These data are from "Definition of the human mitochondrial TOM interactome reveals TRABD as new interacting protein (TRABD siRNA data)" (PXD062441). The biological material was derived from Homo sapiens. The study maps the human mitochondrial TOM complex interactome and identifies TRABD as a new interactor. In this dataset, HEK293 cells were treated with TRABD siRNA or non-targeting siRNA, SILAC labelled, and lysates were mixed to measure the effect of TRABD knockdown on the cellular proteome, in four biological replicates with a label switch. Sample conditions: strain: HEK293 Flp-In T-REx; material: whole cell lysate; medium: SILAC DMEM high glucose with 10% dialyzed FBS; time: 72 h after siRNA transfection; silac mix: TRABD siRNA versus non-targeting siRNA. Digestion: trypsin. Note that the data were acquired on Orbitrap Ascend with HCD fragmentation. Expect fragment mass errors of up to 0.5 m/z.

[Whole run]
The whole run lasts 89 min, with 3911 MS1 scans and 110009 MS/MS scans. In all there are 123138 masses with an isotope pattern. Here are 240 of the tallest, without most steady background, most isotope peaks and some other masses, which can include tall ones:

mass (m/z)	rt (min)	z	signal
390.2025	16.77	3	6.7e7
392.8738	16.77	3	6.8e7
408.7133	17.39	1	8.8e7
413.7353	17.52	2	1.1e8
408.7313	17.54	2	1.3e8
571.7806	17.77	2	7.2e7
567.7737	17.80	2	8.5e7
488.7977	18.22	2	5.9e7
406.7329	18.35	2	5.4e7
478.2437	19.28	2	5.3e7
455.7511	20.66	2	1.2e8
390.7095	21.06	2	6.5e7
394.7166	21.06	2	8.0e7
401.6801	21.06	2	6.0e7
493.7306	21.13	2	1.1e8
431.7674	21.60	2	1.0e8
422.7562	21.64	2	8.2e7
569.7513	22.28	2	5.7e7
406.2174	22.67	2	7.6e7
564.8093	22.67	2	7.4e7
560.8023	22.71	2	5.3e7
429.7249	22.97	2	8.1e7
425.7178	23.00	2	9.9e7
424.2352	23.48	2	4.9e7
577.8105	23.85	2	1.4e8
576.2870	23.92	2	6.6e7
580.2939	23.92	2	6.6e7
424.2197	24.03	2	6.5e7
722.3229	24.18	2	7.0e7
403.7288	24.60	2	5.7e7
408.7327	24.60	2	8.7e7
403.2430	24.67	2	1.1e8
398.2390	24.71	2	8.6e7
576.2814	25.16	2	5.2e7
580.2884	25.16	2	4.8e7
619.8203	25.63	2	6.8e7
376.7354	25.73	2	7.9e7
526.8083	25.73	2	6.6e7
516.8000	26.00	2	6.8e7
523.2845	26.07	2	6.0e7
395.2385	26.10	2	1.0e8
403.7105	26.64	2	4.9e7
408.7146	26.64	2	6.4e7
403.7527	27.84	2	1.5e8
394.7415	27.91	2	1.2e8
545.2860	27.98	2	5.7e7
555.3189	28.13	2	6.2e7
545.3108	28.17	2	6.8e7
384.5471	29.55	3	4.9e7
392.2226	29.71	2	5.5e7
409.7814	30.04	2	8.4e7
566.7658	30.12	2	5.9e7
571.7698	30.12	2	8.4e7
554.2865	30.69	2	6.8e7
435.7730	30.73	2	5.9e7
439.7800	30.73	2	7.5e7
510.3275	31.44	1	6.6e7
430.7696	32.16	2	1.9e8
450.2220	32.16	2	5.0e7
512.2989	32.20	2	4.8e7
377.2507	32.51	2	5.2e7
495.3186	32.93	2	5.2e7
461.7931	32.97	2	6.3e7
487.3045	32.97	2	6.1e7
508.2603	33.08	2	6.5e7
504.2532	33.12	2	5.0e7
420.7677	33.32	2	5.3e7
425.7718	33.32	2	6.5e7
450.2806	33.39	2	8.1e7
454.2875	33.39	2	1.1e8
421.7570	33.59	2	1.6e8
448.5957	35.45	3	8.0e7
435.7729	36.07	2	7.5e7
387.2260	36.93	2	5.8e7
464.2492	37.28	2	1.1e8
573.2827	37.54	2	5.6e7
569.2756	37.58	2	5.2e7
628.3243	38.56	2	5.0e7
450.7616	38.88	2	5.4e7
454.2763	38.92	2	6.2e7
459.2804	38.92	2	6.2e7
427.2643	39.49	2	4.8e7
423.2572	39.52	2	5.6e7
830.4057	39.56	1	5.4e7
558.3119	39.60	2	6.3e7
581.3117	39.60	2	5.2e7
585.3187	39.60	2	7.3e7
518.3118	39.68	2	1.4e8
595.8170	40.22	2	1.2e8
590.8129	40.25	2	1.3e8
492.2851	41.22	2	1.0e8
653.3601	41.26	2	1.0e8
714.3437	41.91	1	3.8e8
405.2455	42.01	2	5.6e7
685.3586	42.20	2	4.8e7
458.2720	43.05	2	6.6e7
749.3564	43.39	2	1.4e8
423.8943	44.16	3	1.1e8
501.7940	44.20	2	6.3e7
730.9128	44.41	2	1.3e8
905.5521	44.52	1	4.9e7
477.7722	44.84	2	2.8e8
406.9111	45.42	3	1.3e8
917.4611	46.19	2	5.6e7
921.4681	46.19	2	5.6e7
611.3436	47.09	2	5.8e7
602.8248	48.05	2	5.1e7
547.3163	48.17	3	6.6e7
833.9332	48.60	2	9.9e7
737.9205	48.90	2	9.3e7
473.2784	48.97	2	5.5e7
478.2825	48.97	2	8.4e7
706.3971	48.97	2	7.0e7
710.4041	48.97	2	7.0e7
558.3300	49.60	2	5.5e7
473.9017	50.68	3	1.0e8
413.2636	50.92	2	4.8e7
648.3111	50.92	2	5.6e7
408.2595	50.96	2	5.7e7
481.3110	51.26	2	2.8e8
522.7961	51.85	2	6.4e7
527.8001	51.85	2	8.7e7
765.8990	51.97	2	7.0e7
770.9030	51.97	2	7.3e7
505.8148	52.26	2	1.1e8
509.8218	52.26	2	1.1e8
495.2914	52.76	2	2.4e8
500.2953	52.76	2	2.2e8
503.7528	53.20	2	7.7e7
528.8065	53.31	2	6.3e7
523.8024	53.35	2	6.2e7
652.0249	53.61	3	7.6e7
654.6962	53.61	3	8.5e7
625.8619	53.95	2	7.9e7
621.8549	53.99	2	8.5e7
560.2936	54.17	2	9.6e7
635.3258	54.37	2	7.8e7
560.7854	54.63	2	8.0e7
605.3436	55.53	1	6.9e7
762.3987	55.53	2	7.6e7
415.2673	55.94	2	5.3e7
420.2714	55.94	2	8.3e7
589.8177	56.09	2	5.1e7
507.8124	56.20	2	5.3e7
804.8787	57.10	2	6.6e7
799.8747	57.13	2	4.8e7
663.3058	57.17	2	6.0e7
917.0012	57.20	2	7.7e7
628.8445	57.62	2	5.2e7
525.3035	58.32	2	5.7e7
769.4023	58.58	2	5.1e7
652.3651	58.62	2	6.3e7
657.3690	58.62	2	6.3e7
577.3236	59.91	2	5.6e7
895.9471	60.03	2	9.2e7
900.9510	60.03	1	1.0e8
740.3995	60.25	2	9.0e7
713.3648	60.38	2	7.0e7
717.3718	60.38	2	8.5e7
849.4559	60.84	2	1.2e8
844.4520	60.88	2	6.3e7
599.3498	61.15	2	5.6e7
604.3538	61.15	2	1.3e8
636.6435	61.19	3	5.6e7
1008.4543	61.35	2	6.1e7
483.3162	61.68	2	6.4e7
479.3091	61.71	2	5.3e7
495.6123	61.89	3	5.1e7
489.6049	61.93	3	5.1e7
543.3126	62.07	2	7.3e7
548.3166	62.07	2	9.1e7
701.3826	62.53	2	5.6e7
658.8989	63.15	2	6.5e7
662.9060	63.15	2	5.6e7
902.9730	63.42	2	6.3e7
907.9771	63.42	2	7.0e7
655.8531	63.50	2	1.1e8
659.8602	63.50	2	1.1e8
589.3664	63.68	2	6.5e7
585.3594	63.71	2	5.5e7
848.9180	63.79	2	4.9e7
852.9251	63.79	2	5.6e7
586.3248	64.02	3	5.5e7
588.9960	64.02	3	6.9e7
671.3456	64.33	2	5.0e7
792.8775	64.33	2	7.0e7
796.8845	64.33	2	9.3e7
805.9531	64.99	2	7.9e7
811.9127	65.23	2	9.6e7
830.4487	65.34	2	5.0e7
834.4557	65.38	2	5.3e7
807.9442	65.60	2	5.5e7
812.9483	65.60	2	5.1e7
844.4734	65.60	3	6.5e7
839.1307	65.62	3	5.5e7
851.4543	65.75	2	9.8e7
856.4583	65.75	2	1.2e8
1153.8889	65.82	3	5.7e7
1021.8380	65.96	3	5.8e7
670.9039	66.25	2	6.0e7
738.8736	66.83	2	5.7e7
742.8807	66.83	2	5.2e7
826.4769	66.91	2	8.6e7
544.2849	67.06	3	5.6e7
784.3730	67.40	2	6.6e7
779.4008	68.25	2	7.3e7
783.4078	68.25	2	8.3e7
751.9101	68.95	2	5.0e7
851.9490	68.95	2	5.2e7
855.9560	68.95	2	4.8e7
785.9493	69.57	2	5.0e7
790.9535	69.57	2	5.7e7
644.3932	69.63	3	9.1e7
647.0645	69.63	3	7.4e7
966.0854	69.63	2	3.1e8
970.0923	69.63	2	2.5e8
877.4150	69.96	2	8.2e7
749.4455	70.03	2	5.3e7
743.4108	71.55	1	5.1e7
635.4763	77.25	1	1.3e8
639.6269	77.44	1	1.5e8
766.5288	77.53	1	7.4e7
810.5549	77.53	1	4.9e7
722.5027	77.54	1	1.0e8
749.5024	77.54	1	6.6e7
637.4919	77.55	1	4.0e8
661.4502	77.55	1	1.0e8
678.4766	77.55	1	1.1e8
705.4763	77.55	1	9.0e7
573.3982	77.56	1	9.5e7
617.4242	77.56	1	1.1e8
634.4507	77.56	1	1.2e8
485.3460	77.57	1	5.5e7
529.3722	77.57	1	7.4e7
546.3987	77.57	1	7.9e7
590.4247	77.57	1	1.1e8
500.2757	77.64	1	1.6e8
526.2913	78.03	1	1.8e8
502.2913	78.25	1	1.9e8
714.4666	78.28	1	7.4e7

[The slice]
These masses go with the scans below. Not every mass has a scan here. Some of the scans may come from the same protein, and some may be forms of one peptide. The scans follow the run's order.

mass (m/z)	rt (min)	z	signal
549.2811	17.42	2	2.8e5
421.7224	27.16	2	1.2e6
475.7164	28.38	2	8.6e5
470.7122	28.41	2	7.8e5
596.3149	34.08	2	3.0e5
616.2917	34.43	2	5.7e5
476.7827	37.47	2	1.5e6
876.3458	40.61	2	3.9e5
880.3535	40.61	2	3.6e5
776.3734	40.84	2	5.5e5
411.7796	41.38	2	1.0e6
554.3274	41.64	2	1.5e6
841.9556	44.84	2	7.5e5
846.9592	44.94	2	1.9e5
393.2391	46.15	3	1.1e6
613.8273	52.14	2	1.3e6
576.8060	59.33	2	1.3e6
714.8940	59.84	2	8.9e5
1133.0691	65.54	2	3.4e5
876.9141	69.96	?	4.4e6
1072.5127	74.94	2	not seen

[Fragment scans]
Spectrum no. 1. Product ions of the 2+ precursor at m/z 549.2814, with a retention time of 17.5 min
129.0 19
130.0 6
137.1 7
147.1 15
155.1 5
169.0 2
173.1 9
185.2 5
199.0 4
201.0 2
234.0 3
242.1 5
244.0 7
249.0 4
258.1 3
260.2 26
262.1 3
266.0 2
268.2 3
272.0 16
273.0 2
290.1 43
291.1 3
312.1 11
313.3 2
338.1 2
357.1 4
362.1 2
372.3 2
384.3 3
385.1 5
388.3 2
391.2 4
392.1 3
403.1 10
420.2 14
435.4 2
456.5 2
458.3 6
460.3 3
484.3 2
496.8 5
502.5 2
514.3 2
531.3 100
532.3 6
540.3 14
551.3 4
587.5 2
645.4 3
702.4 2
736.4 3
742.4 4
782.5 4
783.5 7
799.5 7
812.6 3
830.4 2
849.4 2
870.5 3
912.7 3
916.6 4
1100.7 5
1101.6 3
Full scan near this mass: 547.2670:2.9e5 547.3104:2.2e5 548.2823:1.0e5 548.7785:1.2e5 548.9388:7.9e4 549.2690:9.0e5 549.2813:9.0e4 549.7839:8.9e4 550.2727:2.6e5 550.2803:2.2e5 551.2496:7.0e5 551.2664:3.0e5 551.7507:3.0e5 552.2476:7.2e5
Peptide: QGLGPSGTSGAR(+10)
Match confidence: fairly confident
Runners-up: none found
Protein: General transcription factor 3C polypeptide 5 (GTF3C5, Q9Y5Q8)
Fragment matches: 185.2 (y1+); 645.4 (y7+); 742.4 (y8+); 799.5 (y9+); 912.7 (y10+); 484.3 (y5-NH3+); 782.5 (y9-NH3+); 169.0 (b2-NH3+); 338.1 (b4-H2O+); 435.4 (b5-H2O+)

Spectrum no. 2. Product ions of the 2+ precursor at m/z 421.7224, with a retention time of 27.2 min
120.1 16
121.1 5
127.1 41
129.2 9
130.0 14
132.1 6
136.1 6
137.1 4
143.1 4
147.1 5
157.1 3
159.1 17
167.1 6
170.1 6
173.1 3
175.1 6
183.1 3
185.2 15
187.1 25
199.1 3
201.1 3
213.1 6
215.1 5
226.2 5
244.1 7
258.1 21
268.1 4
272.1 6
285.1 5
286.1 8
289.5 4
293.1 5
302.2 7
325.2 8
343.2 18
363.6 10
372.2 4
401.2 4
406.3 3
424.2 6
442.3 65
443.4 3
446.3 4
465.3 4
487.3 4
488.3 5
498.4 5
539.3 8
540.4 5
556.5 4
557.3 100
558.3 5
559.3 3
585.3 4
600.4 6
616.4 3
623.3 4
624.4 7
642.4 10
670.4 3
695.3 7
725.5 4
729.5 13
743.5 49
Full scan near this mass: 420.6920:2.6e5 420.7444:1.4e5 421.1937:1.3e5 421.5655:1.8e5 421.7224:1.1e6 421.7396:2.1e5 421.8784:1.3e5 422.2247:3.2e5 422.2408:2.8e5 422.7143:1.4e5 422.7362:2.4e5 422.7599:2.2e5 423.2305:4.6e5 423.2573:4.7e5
Peptide: VWDVGTR(+10)
Match confidence: confident
Runners-up: none found
Protein: Superkiller complex protein 8 (SKIC8, Q9GZS3)
Fragment matches: 185.2 (y1+); 343.2 (y3+); 442.3 (y4+); 557.3 (y5+); 743.5 (y6+); 401.2 (b3+); 167.1 (y1-H2O+); 325.2 (y3-H2O+); 424.2 (y4-H2O+); 725.5 (y6-H2O+); 258.1 (a2+); 159.1 (W immonium); 443.4 (y4+ iso1); 558.3 (y5+ iso1)

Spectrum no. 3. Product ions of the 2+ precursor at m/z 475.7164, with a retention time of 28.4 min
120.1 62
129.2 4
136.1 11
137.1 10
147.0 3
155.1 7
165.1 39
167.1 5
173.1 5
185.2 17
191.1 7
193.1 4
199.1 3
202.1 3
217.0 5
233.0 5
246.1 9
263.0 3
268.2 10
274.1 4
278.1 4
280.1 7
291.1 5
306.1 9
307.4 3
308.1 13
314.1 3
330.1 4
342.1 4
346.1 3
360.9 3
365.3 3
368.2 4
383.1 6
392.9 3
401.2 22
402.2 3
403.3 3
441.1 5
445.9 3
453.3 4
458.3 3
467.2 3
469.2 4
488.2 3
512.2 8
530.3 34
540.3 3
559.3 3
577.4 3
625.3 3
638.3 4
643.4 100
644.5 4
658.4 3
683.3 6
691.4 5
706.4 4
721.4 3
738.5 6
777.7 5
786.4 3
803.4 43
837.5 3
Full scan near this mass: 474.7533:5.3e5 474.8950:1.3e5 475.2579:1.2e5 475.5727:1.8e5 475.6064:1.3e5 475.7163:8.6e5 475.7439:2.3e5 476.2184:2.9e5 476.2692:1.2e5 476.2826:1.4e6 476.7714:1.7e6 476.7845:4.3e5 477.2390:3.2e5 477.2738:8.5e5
Peptide: FC(cam)LESER(+10)
Match confidence: confident
Runners-up: none found
Protein: Polyadenylate-binding protein-interacting protein 1 (PAIP1, Q9H074)
Fragment matches: 185.2 (y1+); 401.2 (y3+); 530.3 (y4+); 643.4 (y5+); 803.4 (y6+); 308.1 (b2+); 167.1 (y1-H2O+); 512.2 (y4-H2O+); 786.4 (y6-NH3+); 280.1 (a2+); 644.5 (y5+ iso1)

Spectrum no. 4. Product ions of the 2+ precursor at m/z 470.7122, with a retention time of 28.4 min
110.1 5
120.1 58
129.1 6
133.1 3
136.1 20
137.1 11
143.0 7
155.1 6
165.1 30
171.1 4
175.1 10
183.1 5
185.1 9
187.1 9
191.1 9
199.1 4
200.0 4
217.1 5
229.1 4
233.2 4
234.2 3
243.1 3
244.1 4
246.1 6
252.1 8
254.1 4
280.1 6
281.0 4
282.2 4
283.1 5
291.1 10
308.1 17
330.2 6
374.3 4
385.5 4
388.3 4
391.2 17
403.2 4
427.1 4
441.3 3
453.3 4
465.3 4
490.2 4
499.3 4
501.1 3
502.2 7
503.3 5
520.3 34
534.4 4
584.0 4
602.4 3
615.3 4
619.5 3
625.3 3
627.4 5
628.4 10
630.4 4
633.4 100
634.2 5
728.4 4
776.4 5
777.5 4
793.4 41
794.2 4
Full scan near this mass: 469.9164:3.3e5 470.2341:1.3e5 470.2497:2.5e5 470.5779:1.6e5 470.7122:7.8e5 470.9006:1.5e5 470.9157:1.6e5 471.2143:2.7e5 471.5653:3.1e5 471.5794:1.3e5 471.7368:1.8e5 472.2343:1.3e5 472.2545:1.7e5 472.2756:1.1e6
Against scan 3, the neutral mass is about 10.01 Da lighter. The peaks in common include that scan's b2+. Moved by the same mass: that scan's y1+ to 175.1, y3+ to 391.2, y4+ to 520.3, y5+ to 633.4, y6+ to 793.4.
Peptide: FC(cam)LESER
Match confidence: confident
Runners-up: none found
Protein: Polyadenylate-binding protein-interacting protein 1 (PAIP1, Q9H074)
Fragment matches: 175.1 (y1+); 391.2 (y3+); 520.3 (y4+); 633.4 (y5+); 793.4 (y6+); 308.1 (b2+); 502.2 (y4-H2O+); 615.3 (y5-H2O+); 291.1 (b2-NH3+); 403.2 (b3-H2O+); 280.1 (a2+); 634.2 (y5+ iso1); 794.2 (y6+ iso1)

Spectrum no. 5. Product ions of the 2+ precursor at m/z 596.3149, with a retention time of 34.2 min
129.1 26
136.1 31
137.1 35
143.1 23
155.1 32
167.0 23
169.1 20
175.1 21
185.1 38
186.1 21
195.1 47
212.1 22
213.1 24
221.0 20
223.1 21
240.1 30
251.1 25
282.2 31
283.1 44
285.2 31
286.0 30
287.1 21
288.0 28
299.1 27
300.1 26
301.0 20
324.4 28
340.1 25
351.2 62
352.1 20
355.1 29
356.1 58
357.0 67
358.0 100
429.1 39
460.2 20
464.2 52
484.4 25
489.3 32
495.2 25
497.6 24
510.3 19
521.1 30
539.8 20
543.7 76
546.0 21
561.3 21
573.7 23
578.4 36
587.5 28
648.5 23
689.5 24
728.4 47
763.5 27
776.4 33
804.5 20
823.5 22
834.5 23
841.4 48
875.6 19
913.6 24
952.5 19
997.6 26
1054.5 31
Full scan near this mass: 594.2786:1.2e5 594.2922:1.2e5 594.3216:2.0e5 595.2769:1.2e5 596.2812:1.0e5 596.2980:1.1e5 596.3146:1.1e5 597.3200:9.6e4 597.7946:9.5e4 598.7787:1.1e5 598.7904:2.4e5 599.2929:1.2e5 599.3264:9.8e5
Peptide: HGYAPSDLPVK(+8)
Match confidence: confident
Runners-up: none found
Protein: General transcription factor 3C polypeptide 5 (GTF3C5, Q9Y5Q8)
Fragment matches: 155.1 (y1+); 351.2 (y3+); 464.2 (y4+); 763.5 (y7+); 834.5 (y8+); 997.6 (y9+); 1054.5 (y10+); 195.1 (b2+); 358.0 (b3+); 429.1 (b4+); 841.4 (b8+); 137.1 (y1-H2O+); 561.3 (y5-H2O+); 340.1 (b3-H2O+); 167.0 (a2+); 587.5 (precursor-H2O++); 136.1 (Y immonium); 352.1 (y3+ iso1)

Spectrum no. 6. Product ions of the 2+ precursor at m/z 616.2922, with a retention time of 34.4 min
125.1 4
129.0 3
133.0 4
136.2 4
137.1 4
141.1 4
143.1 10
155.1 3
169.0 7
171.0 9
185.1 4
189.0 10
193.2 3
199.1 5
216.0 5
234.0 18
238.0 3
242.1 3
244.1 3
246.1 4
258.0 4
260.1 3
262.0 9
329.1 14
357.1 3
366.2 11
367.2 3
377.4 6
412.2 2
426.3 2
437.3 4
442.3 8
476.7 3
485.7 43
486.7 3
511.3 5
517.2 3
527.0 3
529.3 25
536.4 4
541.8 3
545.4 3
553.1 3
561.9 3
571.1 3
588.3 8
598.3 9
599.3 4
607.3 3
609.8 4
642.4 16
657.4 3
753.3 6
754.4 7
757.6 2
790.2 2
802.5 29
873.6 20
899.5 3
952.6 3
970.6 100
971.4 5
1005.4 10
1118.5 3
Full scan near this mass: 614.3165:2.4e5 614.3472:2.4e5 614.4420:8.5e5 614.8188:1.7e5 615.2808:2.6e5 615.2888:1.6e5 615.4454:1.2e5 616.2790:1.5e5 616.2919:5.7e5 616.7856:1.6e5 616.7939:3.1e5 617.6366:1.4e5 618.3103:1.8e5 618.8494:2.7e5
Peptide: C(cam)TPAC(cam)ISLGSR(+10)
Match confidence: confident
Runners-up: none found
Protein: Heat shock 70 kDa protein 4L (HSPA4L, O95757)
Fragment matches: 185.1 (y1+); 329.1 (y3+); 442.3 (y4+); 529.3 (y5+); 642.4 (y6+); 802.5 (y7+); 873.6 (y8+); 437.3 (y8++); 970.6 (y9+); 485.7 (y9++); 536.4 (y10++); 262.0 (b2+); 511.3 (y5-H2O+); 952.6 (y9-H2O+); 244.1 (b2-H2O+); 412.2 (b4-H2O+); 133.0 (a1+); 234.0 (a2+); 971.4 (y9+ iso1)

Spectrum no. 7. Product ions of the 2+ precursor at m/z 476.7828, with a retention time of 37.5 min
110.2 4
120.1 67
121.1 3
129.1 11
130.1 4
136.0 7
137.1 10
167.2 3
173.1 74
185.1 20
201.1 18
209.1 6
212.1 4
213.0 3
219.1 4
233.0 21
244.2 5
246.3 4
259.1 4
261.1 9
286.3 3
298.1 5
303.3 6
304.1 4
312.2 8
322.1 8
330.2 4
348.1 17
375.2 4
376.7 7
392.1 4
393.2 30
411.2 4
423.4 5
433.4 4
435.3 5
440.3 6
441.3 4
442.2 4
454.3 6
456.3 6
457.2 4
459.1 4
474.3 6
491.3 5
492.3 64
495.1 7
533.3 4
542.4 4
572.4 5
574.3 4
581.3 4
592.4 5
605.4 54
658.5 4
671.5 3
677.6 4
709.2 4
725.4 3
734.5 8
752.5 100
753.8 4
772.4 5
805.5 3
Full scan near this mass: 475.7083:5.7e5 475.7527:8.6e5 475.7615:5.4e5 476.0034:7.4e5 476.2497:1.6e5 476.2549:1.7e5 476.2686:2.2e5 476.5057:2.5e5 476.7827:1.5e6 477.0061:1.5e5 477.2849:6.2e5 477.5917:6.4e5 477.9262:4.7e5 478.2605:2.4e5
Peptide: SIFLVAHR(+10)
Match confidence: confident
Runners-up: none found
Protein: Signal peptidase complex subunit 2 (SPCS2, Q15005)
Fragment matches: 185.1 (y1+); 322.1 (y2+); 393.2 (y3+); 492.3 (y4+); 605.4 (y5+); 752.5 (y6+); 201.1 (b2+); 348.1 (b3+); 167.2 (y1-H2O+); 474.3 (y4-H2O+); 734.5 (y6-H2O+); 330.2 (b3-H2O+); 542.4 (b5-H2O+); 173.1 (a2+); 120.1 (F immonium)

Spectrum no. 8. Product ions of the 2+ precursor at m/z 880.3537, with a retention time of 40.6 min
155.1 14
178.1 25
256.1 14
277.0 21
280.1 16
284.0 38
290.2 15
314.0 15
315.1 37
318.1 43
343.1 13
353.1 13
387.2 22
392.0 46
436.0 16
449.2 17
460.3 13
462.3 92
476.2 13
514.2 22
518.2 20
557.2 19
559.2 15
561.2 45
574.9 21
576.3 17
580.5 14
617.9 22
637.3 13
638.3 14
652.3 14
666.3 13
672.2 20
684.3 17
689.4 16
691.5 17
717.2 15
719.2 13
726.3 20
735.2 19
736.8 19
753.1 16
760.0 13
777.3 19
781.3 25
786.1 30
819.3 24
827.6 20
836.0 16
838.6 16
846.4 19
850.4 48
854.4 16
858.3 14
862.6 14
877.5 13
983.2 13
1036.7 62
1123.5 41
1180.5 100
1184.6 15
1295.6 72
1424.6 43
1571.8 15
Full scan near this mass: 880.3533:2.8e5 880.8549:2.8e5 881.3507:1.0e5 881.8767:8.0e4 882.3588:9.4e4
Peptide: TSFEDGSGEC(cam)EVFC(cam)K(+8)
Match confidence: confident
Runners-up: none found
Protein: Heat shock 70 kDa protein 4L (HSPA4L, O95757)
Fragment matches: 155.1 (y1+); 315.1 (y2+); 462.3 (y3+); 561.2 (y4+); 850.4 (y6+); 1036.7 (y8+); 1123.5 (y9+); 1180.5 (y10+); 1295.6 (y11+); 1424.6 (y12+); 1571.8 (y13+); 786.1 (y13++); 637.3 (b6+); 781.3 (b8+); 318.1 (b3-H2O+)

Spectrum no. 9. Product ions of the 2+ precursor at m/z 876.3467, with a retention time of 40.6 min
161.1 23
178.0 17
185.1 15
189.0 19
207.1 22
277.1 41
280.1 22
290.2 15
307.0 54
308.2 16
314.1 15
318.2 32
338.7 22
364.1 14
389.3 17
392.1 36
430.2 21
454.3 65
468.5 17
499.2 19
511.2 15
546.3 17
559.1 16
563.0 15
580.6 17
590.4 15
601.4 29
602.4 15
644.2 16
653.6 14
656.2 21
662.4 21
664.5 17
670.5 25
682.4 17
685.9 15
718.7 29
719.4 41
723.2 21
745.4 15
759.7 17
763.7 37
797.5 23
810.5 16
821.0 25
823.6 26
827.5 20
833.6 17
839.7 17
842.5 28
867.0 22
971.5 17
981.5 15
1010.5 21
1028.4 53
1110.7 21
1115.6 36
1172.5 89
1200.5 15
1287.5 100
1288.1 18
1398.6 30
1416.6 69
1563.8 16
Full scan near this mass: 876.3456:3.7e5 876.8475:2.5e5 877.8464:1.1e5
Against scan 8, this peptide measures about 8.01 Da lighter. Moved by the same mass: that scan's y2+ to 307.0, y3+ to 454.3, y6+ to 842.5, y8+ to 1028.4, y9+ to 1115.6.
Peptide: TSFEDGSGEC(cam)EVFC(cam)K
Match confidence: confident
Runners-up: none found
Protein: Heat shock 70 kDa protein 4L (HSPA4L, O95757)
Fragment matches: 307.0 (y2+); 454.3 (y3+); 682.4 (y5+); 842.5 (y6+); 971.5 (y7+); 1028.4 (y8+); 1115.6 (y9+); 1172.5 (y10+); 1287.5 (y11+); 644.2 (y11++); 1416.6 (y12+); 1563.8 (y13+); 189.0 (b2+); 290.2 (y2-NH3+); 1010.5 (y8-H2O+); 1398.6 (y12-H2O+); 318.2 (b3-H2O+); 161.1 (a2+)

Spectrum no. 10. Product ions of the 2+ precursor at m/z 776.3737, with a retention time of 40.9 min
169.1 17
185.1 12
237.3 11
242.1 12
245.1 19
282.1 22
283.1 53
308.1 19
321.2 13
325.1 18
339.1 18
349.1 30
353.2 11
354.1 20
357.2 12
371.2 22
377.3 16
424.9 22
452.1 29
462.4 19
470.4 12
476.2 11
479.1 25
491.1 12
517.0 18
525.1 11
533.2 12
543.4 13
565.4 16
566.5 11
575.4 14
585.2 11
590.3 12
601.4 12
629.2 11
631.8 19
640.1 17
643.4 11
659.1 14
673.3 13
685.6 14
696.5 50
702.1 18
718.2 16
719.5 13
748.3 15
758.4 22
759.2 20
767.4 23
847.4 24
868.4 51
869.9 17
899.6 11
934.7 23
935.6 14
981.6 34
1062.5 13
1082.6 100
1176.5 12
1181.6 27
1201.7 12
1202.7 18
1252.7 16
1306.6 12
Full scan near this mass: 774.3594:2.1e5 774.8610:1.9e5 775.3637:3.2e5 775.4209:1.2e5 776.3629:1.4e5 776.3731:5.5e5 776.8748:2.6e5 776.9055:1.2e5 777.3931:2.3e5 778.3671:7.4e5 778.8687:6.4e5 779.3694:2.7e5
Peptide: QGNAVTLGDYYQGR(+10)
Match confidence: confident
Runners-up: none found
Protein: Lipolysis-stimulated lipoprotein receptor (LSR, Q86X29)
Fragment matches: 185.1 (y1+); 242.1 (y2+); 696.5 (y5+); 868.4 (y7+); 981.6 (y8+); 1082.6 (y9+); 1181.6 (y10+); 1252.7 (y11+); 371.2 (b4+); 470.4 (b5+); 169.1 (b2-NH3+); 282.1 (b3-H2O+); 283.1 (b3-NH3+); 543.4 (a6+); 353.2 (b4-H2O+ or y3-NH3+); 767.4 (precursor-H2O++)

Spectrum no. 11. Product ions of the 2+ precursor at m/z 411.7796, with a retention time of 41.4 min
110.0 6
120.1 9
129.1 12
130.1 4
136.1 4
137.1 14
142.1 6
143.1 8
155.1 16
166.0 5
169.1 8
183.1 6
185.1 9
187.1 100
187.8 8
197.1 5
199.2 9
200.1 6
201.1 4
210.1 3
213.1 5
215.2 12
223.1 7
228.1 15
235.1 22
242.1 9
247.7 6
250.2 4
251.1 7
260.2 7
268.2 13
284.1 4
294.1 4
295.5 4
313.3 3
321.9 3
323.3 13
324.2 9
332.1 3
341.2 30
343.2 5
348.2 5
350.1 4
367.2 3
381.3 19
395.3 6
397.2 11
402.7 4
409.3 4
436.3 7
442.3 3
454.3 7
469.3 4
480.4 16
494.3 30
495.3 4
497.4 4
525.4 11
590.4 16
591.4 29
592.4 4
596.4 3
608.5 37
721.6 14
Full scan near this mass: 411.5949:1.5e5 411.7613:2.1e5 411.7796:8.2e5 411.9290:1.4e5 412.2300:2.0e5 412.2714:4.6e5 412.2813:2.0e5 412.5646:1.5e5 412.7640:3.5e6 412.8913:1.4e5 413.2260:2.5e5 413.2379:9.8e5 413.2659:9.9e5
Peptide: TIQVILK(+8)
Match confidence: fairly confident
Runners-up: TLQVLIK(+8) [doubtful]
The sequence fits with Ile and with Leu.
Protein: Carbonic anhydrase-related protein (CA8, P35219) (or a close relative)
Fragment matches, taking the likeliest candidate: 155.1 (y1+); 268.2 (y2+); 381.3 (y3+); 480.4 (y4+); 608.5 (y5+); 721.6 (y6+); 215.2 (b2+); 343.2 (b3+); 442.3 (b4+); 137.1 (y1-H2O+); 250.2 (y2-H2O+); 590.4 (y5-H2O+); 591.4 (y5-NH3+); 197.1 (b2-H2O+); 187.1 (a2+); 592.4 (y5-NH3+ iso1)

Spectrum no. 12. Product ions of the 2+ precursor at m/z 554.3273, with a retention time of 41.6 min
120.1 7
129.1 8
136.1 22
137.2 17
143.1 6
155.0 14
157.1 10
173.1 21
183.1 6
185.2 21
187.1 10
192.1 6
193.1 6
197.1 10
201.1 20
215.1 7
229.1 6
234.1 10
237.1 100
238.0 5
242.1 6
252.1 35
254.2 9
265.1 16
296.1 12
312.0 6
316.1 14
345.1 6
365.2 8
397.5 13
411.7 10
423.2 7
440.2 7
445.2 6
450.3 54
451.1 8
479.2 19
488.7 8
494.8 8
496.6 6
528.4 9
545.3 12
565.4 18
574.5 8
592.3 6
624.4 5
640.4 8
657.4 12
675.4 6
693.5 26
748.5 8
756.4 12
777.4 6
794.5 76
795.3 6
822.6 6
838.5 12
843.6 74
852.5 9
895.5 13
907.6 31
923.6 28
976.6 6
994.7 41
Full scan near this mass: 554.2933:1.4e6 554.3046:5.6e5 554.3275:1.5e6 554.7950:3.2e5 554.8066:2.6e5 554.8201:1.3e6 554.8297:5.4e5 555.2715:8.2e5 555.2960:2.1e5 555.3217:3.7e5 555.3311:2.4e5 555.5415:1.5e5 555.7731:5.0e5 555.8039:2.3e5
Peptide: LSLTQDPVVK(+8)
Match confidence: confident
Runners-up: none found
Protein: Heat shock 70 kDa protein 4L (HSPA4L, O95757)
Fragment matches: 155.0 (y1+); 254.2 (y2+); 450.3 (y4+); 565.4 (y5+); 693.5 (y6+); 794.5 (y7+); 907.6 (y8+); 994.7 (y9+); 201.1 (b2+); 675.4 (y6-H2O+); 777.4 (y7-NH3+); 976.6 (y9-H2O+); 183.1 (b2-H2O+); 296.1 (b3-H2O+); 640.4 (b6-H2O+); 173.1 (a2+); 545.3 (precursor-H2O++); 451.1 (y4+ iso1)

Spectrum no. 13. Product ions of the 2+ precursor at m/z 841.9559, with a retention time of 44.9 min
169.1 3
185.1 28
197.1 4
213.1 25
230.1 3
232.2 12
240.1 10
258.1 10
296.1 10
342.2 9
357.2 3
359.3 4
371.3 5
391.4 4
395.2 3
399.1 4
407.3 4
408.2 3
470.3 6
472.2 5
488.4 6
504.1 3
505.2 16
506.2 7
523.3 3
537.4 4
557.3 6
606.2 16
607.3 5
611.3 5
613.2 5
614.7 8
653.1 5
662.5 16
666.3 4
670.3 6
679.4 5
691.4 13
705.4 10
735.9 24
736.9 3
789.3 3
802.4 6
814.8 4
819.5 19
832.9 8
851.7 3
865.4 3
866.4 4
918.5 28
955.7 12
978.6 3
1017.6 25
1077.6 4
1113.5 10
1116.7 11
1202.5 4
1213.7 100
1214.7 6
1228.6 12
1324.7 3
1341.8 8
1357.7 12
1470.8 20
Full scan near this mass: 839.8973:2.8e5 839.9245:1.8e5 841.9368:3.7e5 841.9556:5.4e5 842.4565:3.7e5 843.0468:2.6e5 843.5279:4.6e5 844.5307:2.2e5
Peptide: VLEQPVVVQSVGTDGR
Match confidence: confident
Runners-up: none found
Protein: Large ribosomal subunit protein mL37 (MRPL37, Q9BZE1)
Fragment matches: 232.2 (y2+); 505.2 (y5+); 691.4 (y7+); 819.5 (y8+); 918.5 (y9+); 1017.6 (y10+); 1116.7 (y11+); 1213.7 (y12+); 1341.8 (y13+); 1470.8 (y14+); 735.9 (y14++); 213.1 (b2+); 342.2 (b3+); 470.3 (b4+); 666.3 (b6+); 802.4 (y8-NH3+); 1324.7 (y13-NH3+); 662.5 (y13-H2O++); 185.1 (a2+); 832.9 (precursor-H2O++); 506.2 (y5+ iso1); 1214.7 (y12+ iso1)

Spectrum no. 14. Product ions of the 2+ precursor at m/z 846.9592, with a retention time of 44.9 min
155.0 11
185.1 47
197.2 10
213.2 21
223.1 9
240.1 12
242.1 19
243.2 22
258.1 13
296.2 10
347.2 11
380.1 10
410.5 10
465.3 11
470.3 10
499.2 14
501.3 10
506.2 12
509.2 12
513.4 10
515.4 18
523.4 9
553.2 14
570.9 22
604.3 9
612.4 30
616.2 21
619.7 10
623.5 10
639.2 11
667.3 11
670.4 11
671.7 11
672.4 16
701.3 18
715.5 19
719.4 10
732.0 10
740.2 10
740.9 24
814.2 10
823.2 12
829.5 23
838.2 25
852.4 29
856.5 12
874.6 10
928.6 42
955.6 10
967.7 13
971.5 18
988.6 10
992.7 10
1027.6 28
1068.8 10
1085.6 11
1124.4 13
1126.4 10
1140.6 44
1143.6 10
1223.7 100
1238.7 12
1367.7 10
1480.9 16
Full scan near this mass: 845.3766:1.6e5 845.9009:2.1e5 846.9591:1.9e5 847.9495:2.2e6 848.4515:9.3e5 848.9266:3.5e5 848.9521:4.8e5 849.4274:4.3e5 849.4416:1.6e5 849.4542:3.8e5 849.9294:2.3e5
Against scan 13, this peptide measures about 10.01 Da heavier. Recurring here: that scan's b2+ and b4+. Shifted by that mass: that scan's y2+ to 242.1, y5+ to 515.4, y7+ to 701.3, y8+ to 829.5, y9+ to 928.6.
Peptide: VLEQPVVVQSVGTDGR(+10)
Match confidence: confident
Runners-up: none found
Protein: Large ribosomal subunit protein mL37 (MRPL37, Q9BZE1)
Fragment matches: 185.1 (y1+); 242.1 (y2+); 515.4 (y5+); 701.3 (y7+); 829.5 (y8+); 928.6 (y9+); 1027.6 (y10+); 1223.7 (y12+); 612.4 (y12++); 1480.9 (y14+); 740.9 (y14++); 213.2 (b2+); 470.3 (b4+); 992.7 (b9+); 838.2 (precursor-H2O++)

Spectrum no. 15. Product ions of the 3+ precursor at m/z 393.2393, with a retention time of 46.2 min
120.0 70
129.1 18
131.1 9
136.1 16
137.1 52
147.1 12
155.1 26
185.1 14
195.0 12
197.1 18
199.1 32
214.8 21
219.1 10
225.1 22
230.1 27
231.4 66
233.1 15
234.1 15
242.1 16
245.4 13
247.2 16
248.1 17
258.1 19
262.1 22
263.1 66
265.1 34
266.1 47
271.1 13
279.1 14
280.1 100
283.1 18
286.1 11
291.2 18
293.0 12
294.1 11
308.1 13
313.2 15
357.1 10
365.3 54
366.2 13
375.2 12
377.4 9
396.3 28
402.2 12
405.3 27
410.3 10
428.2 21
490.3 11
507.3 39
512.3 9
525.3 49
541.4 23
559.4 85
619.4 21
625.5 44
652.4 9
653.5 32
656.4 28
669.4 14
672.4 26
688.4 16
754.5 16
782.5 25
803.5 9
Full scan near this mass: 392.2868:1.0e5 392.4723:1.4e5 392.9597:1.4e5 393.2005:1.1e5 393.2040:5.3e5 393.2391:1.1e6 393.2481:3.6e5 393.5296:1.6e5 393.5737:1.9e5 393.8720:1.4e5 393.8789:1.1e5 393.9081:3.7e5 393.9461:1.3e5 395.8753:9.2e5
Peptide: IR(+10)LPYELQK(+8)
Match confidence: confident
Runners-up: none found
Protein: Heat shock 70 kDa protein 4L (HSPA4L, O95757)
Fragment matches: 155.1 (y1+); 283.1 (y2+); 396.3 (y3+); 525.3 (y4+); 263.1 (y4++); 688.4 (y5+); 280.1 (b2+); 490.3 (b4+); 653.5 (b5+); 782.5 (b6+); 512.3 (b8++); 137.1 (y1-H2O+); 265.1 (y2-H2O+); 266.1 (y2-NH3+); 365.3 (a3+); 136.1 (Y immonium)

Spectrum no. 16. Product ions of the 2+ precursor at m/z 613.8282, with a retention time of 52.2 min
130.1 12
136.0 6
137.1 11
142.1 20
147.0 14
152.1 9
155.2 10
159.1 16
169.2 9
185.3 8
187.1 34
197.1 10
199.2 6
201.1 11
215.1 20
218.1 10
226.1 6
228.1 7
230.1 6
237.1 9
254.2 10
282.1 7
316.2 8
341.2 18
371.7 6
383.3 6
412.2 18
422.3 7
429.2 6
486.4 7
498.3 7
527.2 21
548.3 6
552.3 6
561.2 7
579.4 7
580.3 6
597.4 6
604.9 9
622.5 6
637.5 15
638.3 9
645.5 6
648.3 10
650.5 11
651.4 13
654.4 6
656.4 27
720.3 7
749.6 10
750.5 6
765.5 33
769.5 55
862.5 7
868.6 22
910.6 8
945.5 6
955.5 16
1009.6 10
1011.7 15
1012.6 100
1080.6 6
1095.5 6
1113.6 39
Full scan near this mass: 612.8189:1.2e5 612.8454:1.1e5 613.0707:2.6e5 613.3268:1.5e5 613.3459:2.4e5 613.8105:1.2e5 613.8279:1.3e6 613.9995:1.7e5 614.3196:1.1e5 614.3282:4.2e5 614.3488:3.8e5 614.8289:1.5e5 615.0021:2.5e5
Peptide: LTGSVLEDAWK(+8)
Match confidence: confident
Runners-up: none found
Protein: Polyadenylate-binding protein-interacting protein 1 (PAIP1, Q9H074)
Fragment matches: 155.2 (y1+); 412.2 (y3+); 527.2 (y4+); 656.4 (y5+); 769.5 (y6+); 868.6 (y7+); 955.5 (y8+); 1012.6 (y9+); 1113.6 (y10+); 215.1 (b2+); 137.1 (y1-H2O+); 1095.5 (y10-H2O+); 548.3 (y10-H2O++); 197.1 (b2-H2O+); 254.2 (b3-H2O+); 187.1 (a2+); 341.2 (y2+ or b4-H2O+); 604.9 (precursor-H2O++); 159.1 (W immonium)

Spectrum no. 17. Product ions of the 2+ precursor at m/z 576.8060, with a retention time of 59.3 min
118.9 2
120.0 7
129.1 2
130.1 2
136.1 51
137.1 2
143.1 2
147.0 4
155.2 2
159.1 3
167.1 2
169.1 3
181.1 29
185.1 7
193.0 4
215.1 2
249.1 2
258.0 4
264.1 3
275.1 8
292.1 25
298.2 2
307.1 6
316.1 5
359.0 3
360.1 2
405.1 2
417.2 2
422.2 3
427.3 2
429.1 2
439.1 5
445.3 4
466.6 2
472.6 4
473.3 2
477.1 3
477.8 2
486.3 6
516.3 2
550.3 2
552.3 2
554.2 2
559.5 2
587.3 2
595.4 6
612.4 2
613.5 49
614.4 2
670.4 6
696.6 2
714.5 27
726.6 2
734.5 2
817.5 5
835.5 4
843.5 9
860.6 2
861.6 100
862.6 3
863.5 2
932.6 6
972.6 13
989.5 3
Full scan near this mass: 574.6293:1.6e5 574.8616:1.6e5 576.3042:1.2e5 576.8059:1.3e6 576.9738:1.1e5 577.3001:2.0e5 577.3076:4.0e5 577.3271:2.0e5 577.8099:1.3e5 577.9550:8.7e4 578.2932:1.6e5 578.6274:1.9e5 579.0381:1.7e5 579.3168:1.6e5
Peptide: YQFTPAFLR(+10)
Match confidence: confident
Runners-up: none found
Protein: Protein unc-119 homolog A (UNC119, Q13432) (or a close relative)
Fragment matches: 185.1 (y1+); 445.3 (y3+); 516.3 (y4+); 613.5 (y5+); 714.5 (y6+); 861.6 (y7+); 989.5 (y8+); 292.1 (b2+); 439.1 (b3+); 427.3 (y3-H2O+); 595.4 (y5-H2O+); 843.5 (y7-H2O+); 972.6 (y8-NH3+); 275.1 (b2-NH3+); 422.2 (b3-NH3+); 264.1 (a2+); 120.0 (F immonium); 614.4 (y5+ iso1); 862.6 (y7+ iso1)

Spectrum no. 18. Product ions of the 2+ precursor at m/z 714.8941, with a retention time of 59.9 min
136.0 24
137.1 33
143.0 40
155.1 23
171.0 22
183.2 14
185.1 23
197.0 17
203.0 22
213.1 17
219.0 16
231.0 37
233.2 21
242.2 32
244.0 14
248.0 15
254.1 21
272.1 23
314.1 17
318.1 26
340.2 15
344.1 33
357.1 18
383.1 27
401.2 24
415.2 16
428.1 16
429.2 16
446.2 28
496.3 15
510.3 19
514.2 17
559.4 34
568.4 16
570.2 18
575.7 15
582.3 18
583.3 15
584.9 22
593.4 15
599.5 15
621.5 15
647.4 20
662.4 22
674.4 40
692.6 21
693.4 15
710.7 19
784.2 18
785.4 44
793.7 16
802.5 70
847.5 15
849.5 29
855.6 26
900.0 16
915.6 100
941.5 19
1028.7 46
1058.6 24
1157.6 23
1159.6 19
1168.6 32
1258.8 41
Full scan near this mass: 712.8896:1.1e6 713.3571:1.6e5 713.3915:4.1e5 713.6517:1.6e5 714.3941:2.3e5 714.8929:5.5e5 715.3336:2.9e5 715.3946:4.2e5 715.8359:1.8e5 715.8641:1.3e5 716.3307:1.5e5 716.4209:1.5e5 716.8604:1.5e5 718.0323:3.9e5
Peptide: AVTEILQDIQYK(+8)
Match confidence: confident
Runners-up: none found
Protein: Carbonic anhydrase-related protein (CA8, P35219)
Fragment matches: 155.1 (y1+); 318.1 (y2+); 446.2 (y3+); 559.4 (y4+); 674.4 (y5+); 802.5 (y6+); 915.6 (y7+); 1028.7 (y8+); 1157.6 (y9+); 1258.8 (y10+); 171.0 (b2+); 272.1 (b3+); 401.2 (b4+); 514.2 (b5+); 137.1 (y1-H2O+); 785.4 (y6-NH3+); 496.3 (b5-H2O+); 143.0 (a2+); 136.0 (Y immonium)

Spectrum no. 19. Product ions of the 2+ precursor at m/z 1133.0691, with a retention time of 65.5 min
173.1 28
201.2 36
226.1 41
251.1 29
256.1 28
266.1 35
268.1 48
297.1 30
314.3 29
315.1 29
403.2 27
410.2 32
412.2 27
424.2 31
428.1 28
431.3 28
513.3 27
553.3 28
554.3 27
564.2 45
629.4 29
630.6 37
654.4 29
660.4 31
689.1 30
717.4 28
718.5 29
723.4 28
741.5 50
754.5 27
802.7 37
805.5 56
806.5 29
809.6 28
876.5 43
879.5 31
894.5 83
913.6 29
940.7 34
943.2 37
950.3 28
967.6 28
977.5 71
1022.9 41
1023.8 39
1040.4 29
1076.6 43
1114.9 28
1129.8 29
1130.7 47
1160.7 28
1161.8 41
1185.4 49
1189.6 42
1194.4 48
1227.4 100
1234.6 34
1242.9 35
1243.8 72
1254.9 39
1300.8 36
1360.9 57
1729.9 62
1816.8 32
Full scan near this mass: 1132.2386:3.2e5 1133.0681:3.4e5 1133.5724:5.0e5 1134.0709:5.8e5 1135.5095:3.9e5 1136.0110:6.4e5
Peptide: SLTFSPDSQLLVTASDDGYIK(+8)
Match confidence: confident
Runners-up: none found
Protein: Superkiller complex protein 8 (SKIC8, Q9GZS3)
Fragment matches: 718.5 (y6+); 805.5 (y7+); 876.5 (y8+); 977.5 (y9+); 1076.6 (y10+); 1189.6 (y11+); 1729.9 (y16+); 1816.8 (y17+); 201.2 (b2+); 251.1 (y2-NH3+); 173.1 (a2+); 431.3 (y3+ or b4-H2O+); 806.5 (y7+ iso1)

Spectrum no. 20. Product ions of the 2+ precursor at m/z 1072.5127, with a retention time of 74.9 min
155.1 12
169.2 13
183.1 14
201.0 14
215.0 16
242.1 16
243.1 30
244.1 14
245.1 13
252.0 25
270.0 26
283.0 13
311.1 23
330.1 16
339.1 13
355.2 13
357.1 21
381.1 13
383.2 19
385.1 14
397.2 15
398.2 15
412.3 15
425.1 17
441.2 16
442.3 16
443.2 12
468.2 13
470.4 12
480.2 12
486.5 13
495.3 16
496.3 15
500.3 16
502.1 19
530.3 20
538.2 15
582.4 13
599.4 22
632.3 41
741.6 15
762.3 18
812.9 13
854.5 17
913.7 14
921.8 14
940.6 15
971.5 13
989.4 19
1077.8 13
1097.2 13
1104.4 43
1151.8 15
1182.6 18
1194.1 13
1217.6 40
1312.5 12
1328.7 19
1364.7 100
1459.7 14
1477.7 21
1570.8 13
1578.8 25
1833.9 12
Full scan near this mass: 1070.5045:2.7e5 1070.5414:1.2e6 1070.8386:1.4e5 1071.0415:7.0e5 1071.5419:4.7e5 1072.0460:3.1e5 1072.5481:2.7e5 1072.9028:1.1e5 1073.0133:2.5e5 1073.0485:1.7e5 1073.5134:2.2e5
Peptide: FYSPATIFIDEIDSIC(cam)SR(+10)
Match confidence: confident
Runners-up: none found
Protein: Katanin p60 ATPase-containing subunit A1 (KATNA1, O75449)
Fragment matches: 632.3 (y5+); 989.4 (y8+); 1104.4 (y9+); 1217.6 (y10+); 1364.7 (y11+); 1477.7 (y12+); 1578.8 (y13+); 1833.9 (y16+); 311.1 (b2+); 398.2 (b3+); 495.3 (b4+); 971.5 (y8-H2O+); 1459.7 (y12-H2O+); 762.3 (b7-H2O+); 538.2 (a5+)

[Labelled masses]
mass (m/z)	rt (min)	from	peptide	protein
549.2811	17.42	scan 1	QGLGPSGTSGAR(+10)	GTF3C5
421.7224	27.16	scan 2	VWDVGTR(+10)	SKIC8
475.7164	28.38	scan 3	FC(cam)LESER(+10)	PAIP1
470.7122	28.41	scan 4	FC(cam)LESER	PAIP1
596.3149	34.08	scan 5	HGYAPSDLPVK(+8)	GTF3C5
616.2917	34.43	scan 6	C(cam)TPAC(cam)ISLGSR(+10)	HSPA4L
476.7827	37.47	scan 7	SIFLVAHR(+10)	SPCS2
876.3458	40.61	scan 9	TSFEDGSGEC(cam)EVFC(cam)K	HSPA4L
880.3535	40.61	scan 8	TSFEDGSGEC(cam)EVFC(cam)K(+8)	HSPA4L
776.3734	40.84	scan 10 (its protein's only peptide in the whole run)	QGNAVTLGDYYQGR(+10)	LSR (rests on one peptide)
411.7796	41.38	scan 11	TIQVILK(+8)	CA8 (or a close relative)
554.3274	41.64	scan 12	LSLTQDPVVK(+8)	HSPA4L
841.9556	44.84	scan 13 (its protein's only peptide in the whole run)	VLEQPVVVQSVGTDGR	MRPL37 (rests on one peptide)
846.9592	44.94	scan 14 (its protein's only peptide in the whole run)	VLEQPVVVQSVGTDGR(+10)	MRPL37 (rests on one peptide)
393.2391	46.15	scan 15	IR(+10)LPYELQK(+8)	HSPA4L
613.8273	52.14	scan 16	LTGSVLEDAWK(+8)	PAIP1
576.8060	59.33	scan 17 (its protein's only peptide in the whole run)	YQFTPAFLR(+10)	UNC119 (or a close relative) (rests on one peptide)
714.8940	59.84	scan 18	AVTEILQDIQYK(+8)	CA8
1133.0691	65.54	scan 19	SLTFSPDSQLLVTASDDGYIK(+8)	SKIC8
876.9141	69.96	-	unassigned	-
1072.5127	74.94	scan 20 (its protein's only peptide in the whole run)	FYSPATIFIDEIDSIC(cam)SR(+10)	KATNA1 (rests on one peptide)

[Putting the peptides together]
- Scans 1 and 5: 2 peptides of General transcription factor 3C polypeptide 5 (GTF3C5, Q9Y5Q8). These scans cover residues 329-339 and 368-379 of its 519 residues.
- Scans 2 and 19: 2 peptides of Superkiller complex protein 8 (SKIC8, Q9GZS3). These scans cover residues 195-215 and 258-264 of its 305 residues.
- Scans 3, 4 and 16: 2 peptides of Polyadenylate-binding protein-interacting protein 1 (PAIP1, Q9H074). These scans cover residues 325-335 and 469-475 of its 479 residues.
- Scans 6, 8, 9, 12 and 15: 4 peptides of Heat shock 70 kDa protein 4L (HSPA4L, O95757). These scans cover residues 34-44, 85-93, 408-422 and 758-767 of its 839 residues.
- Scans 11 and 18: 2 peptides of Carbonic anhydrase-related protein (CA8, P35219). These scans cover residues 88-94 and 181-192 of its 290 residues. 1 of the peptides could also come from a close relative.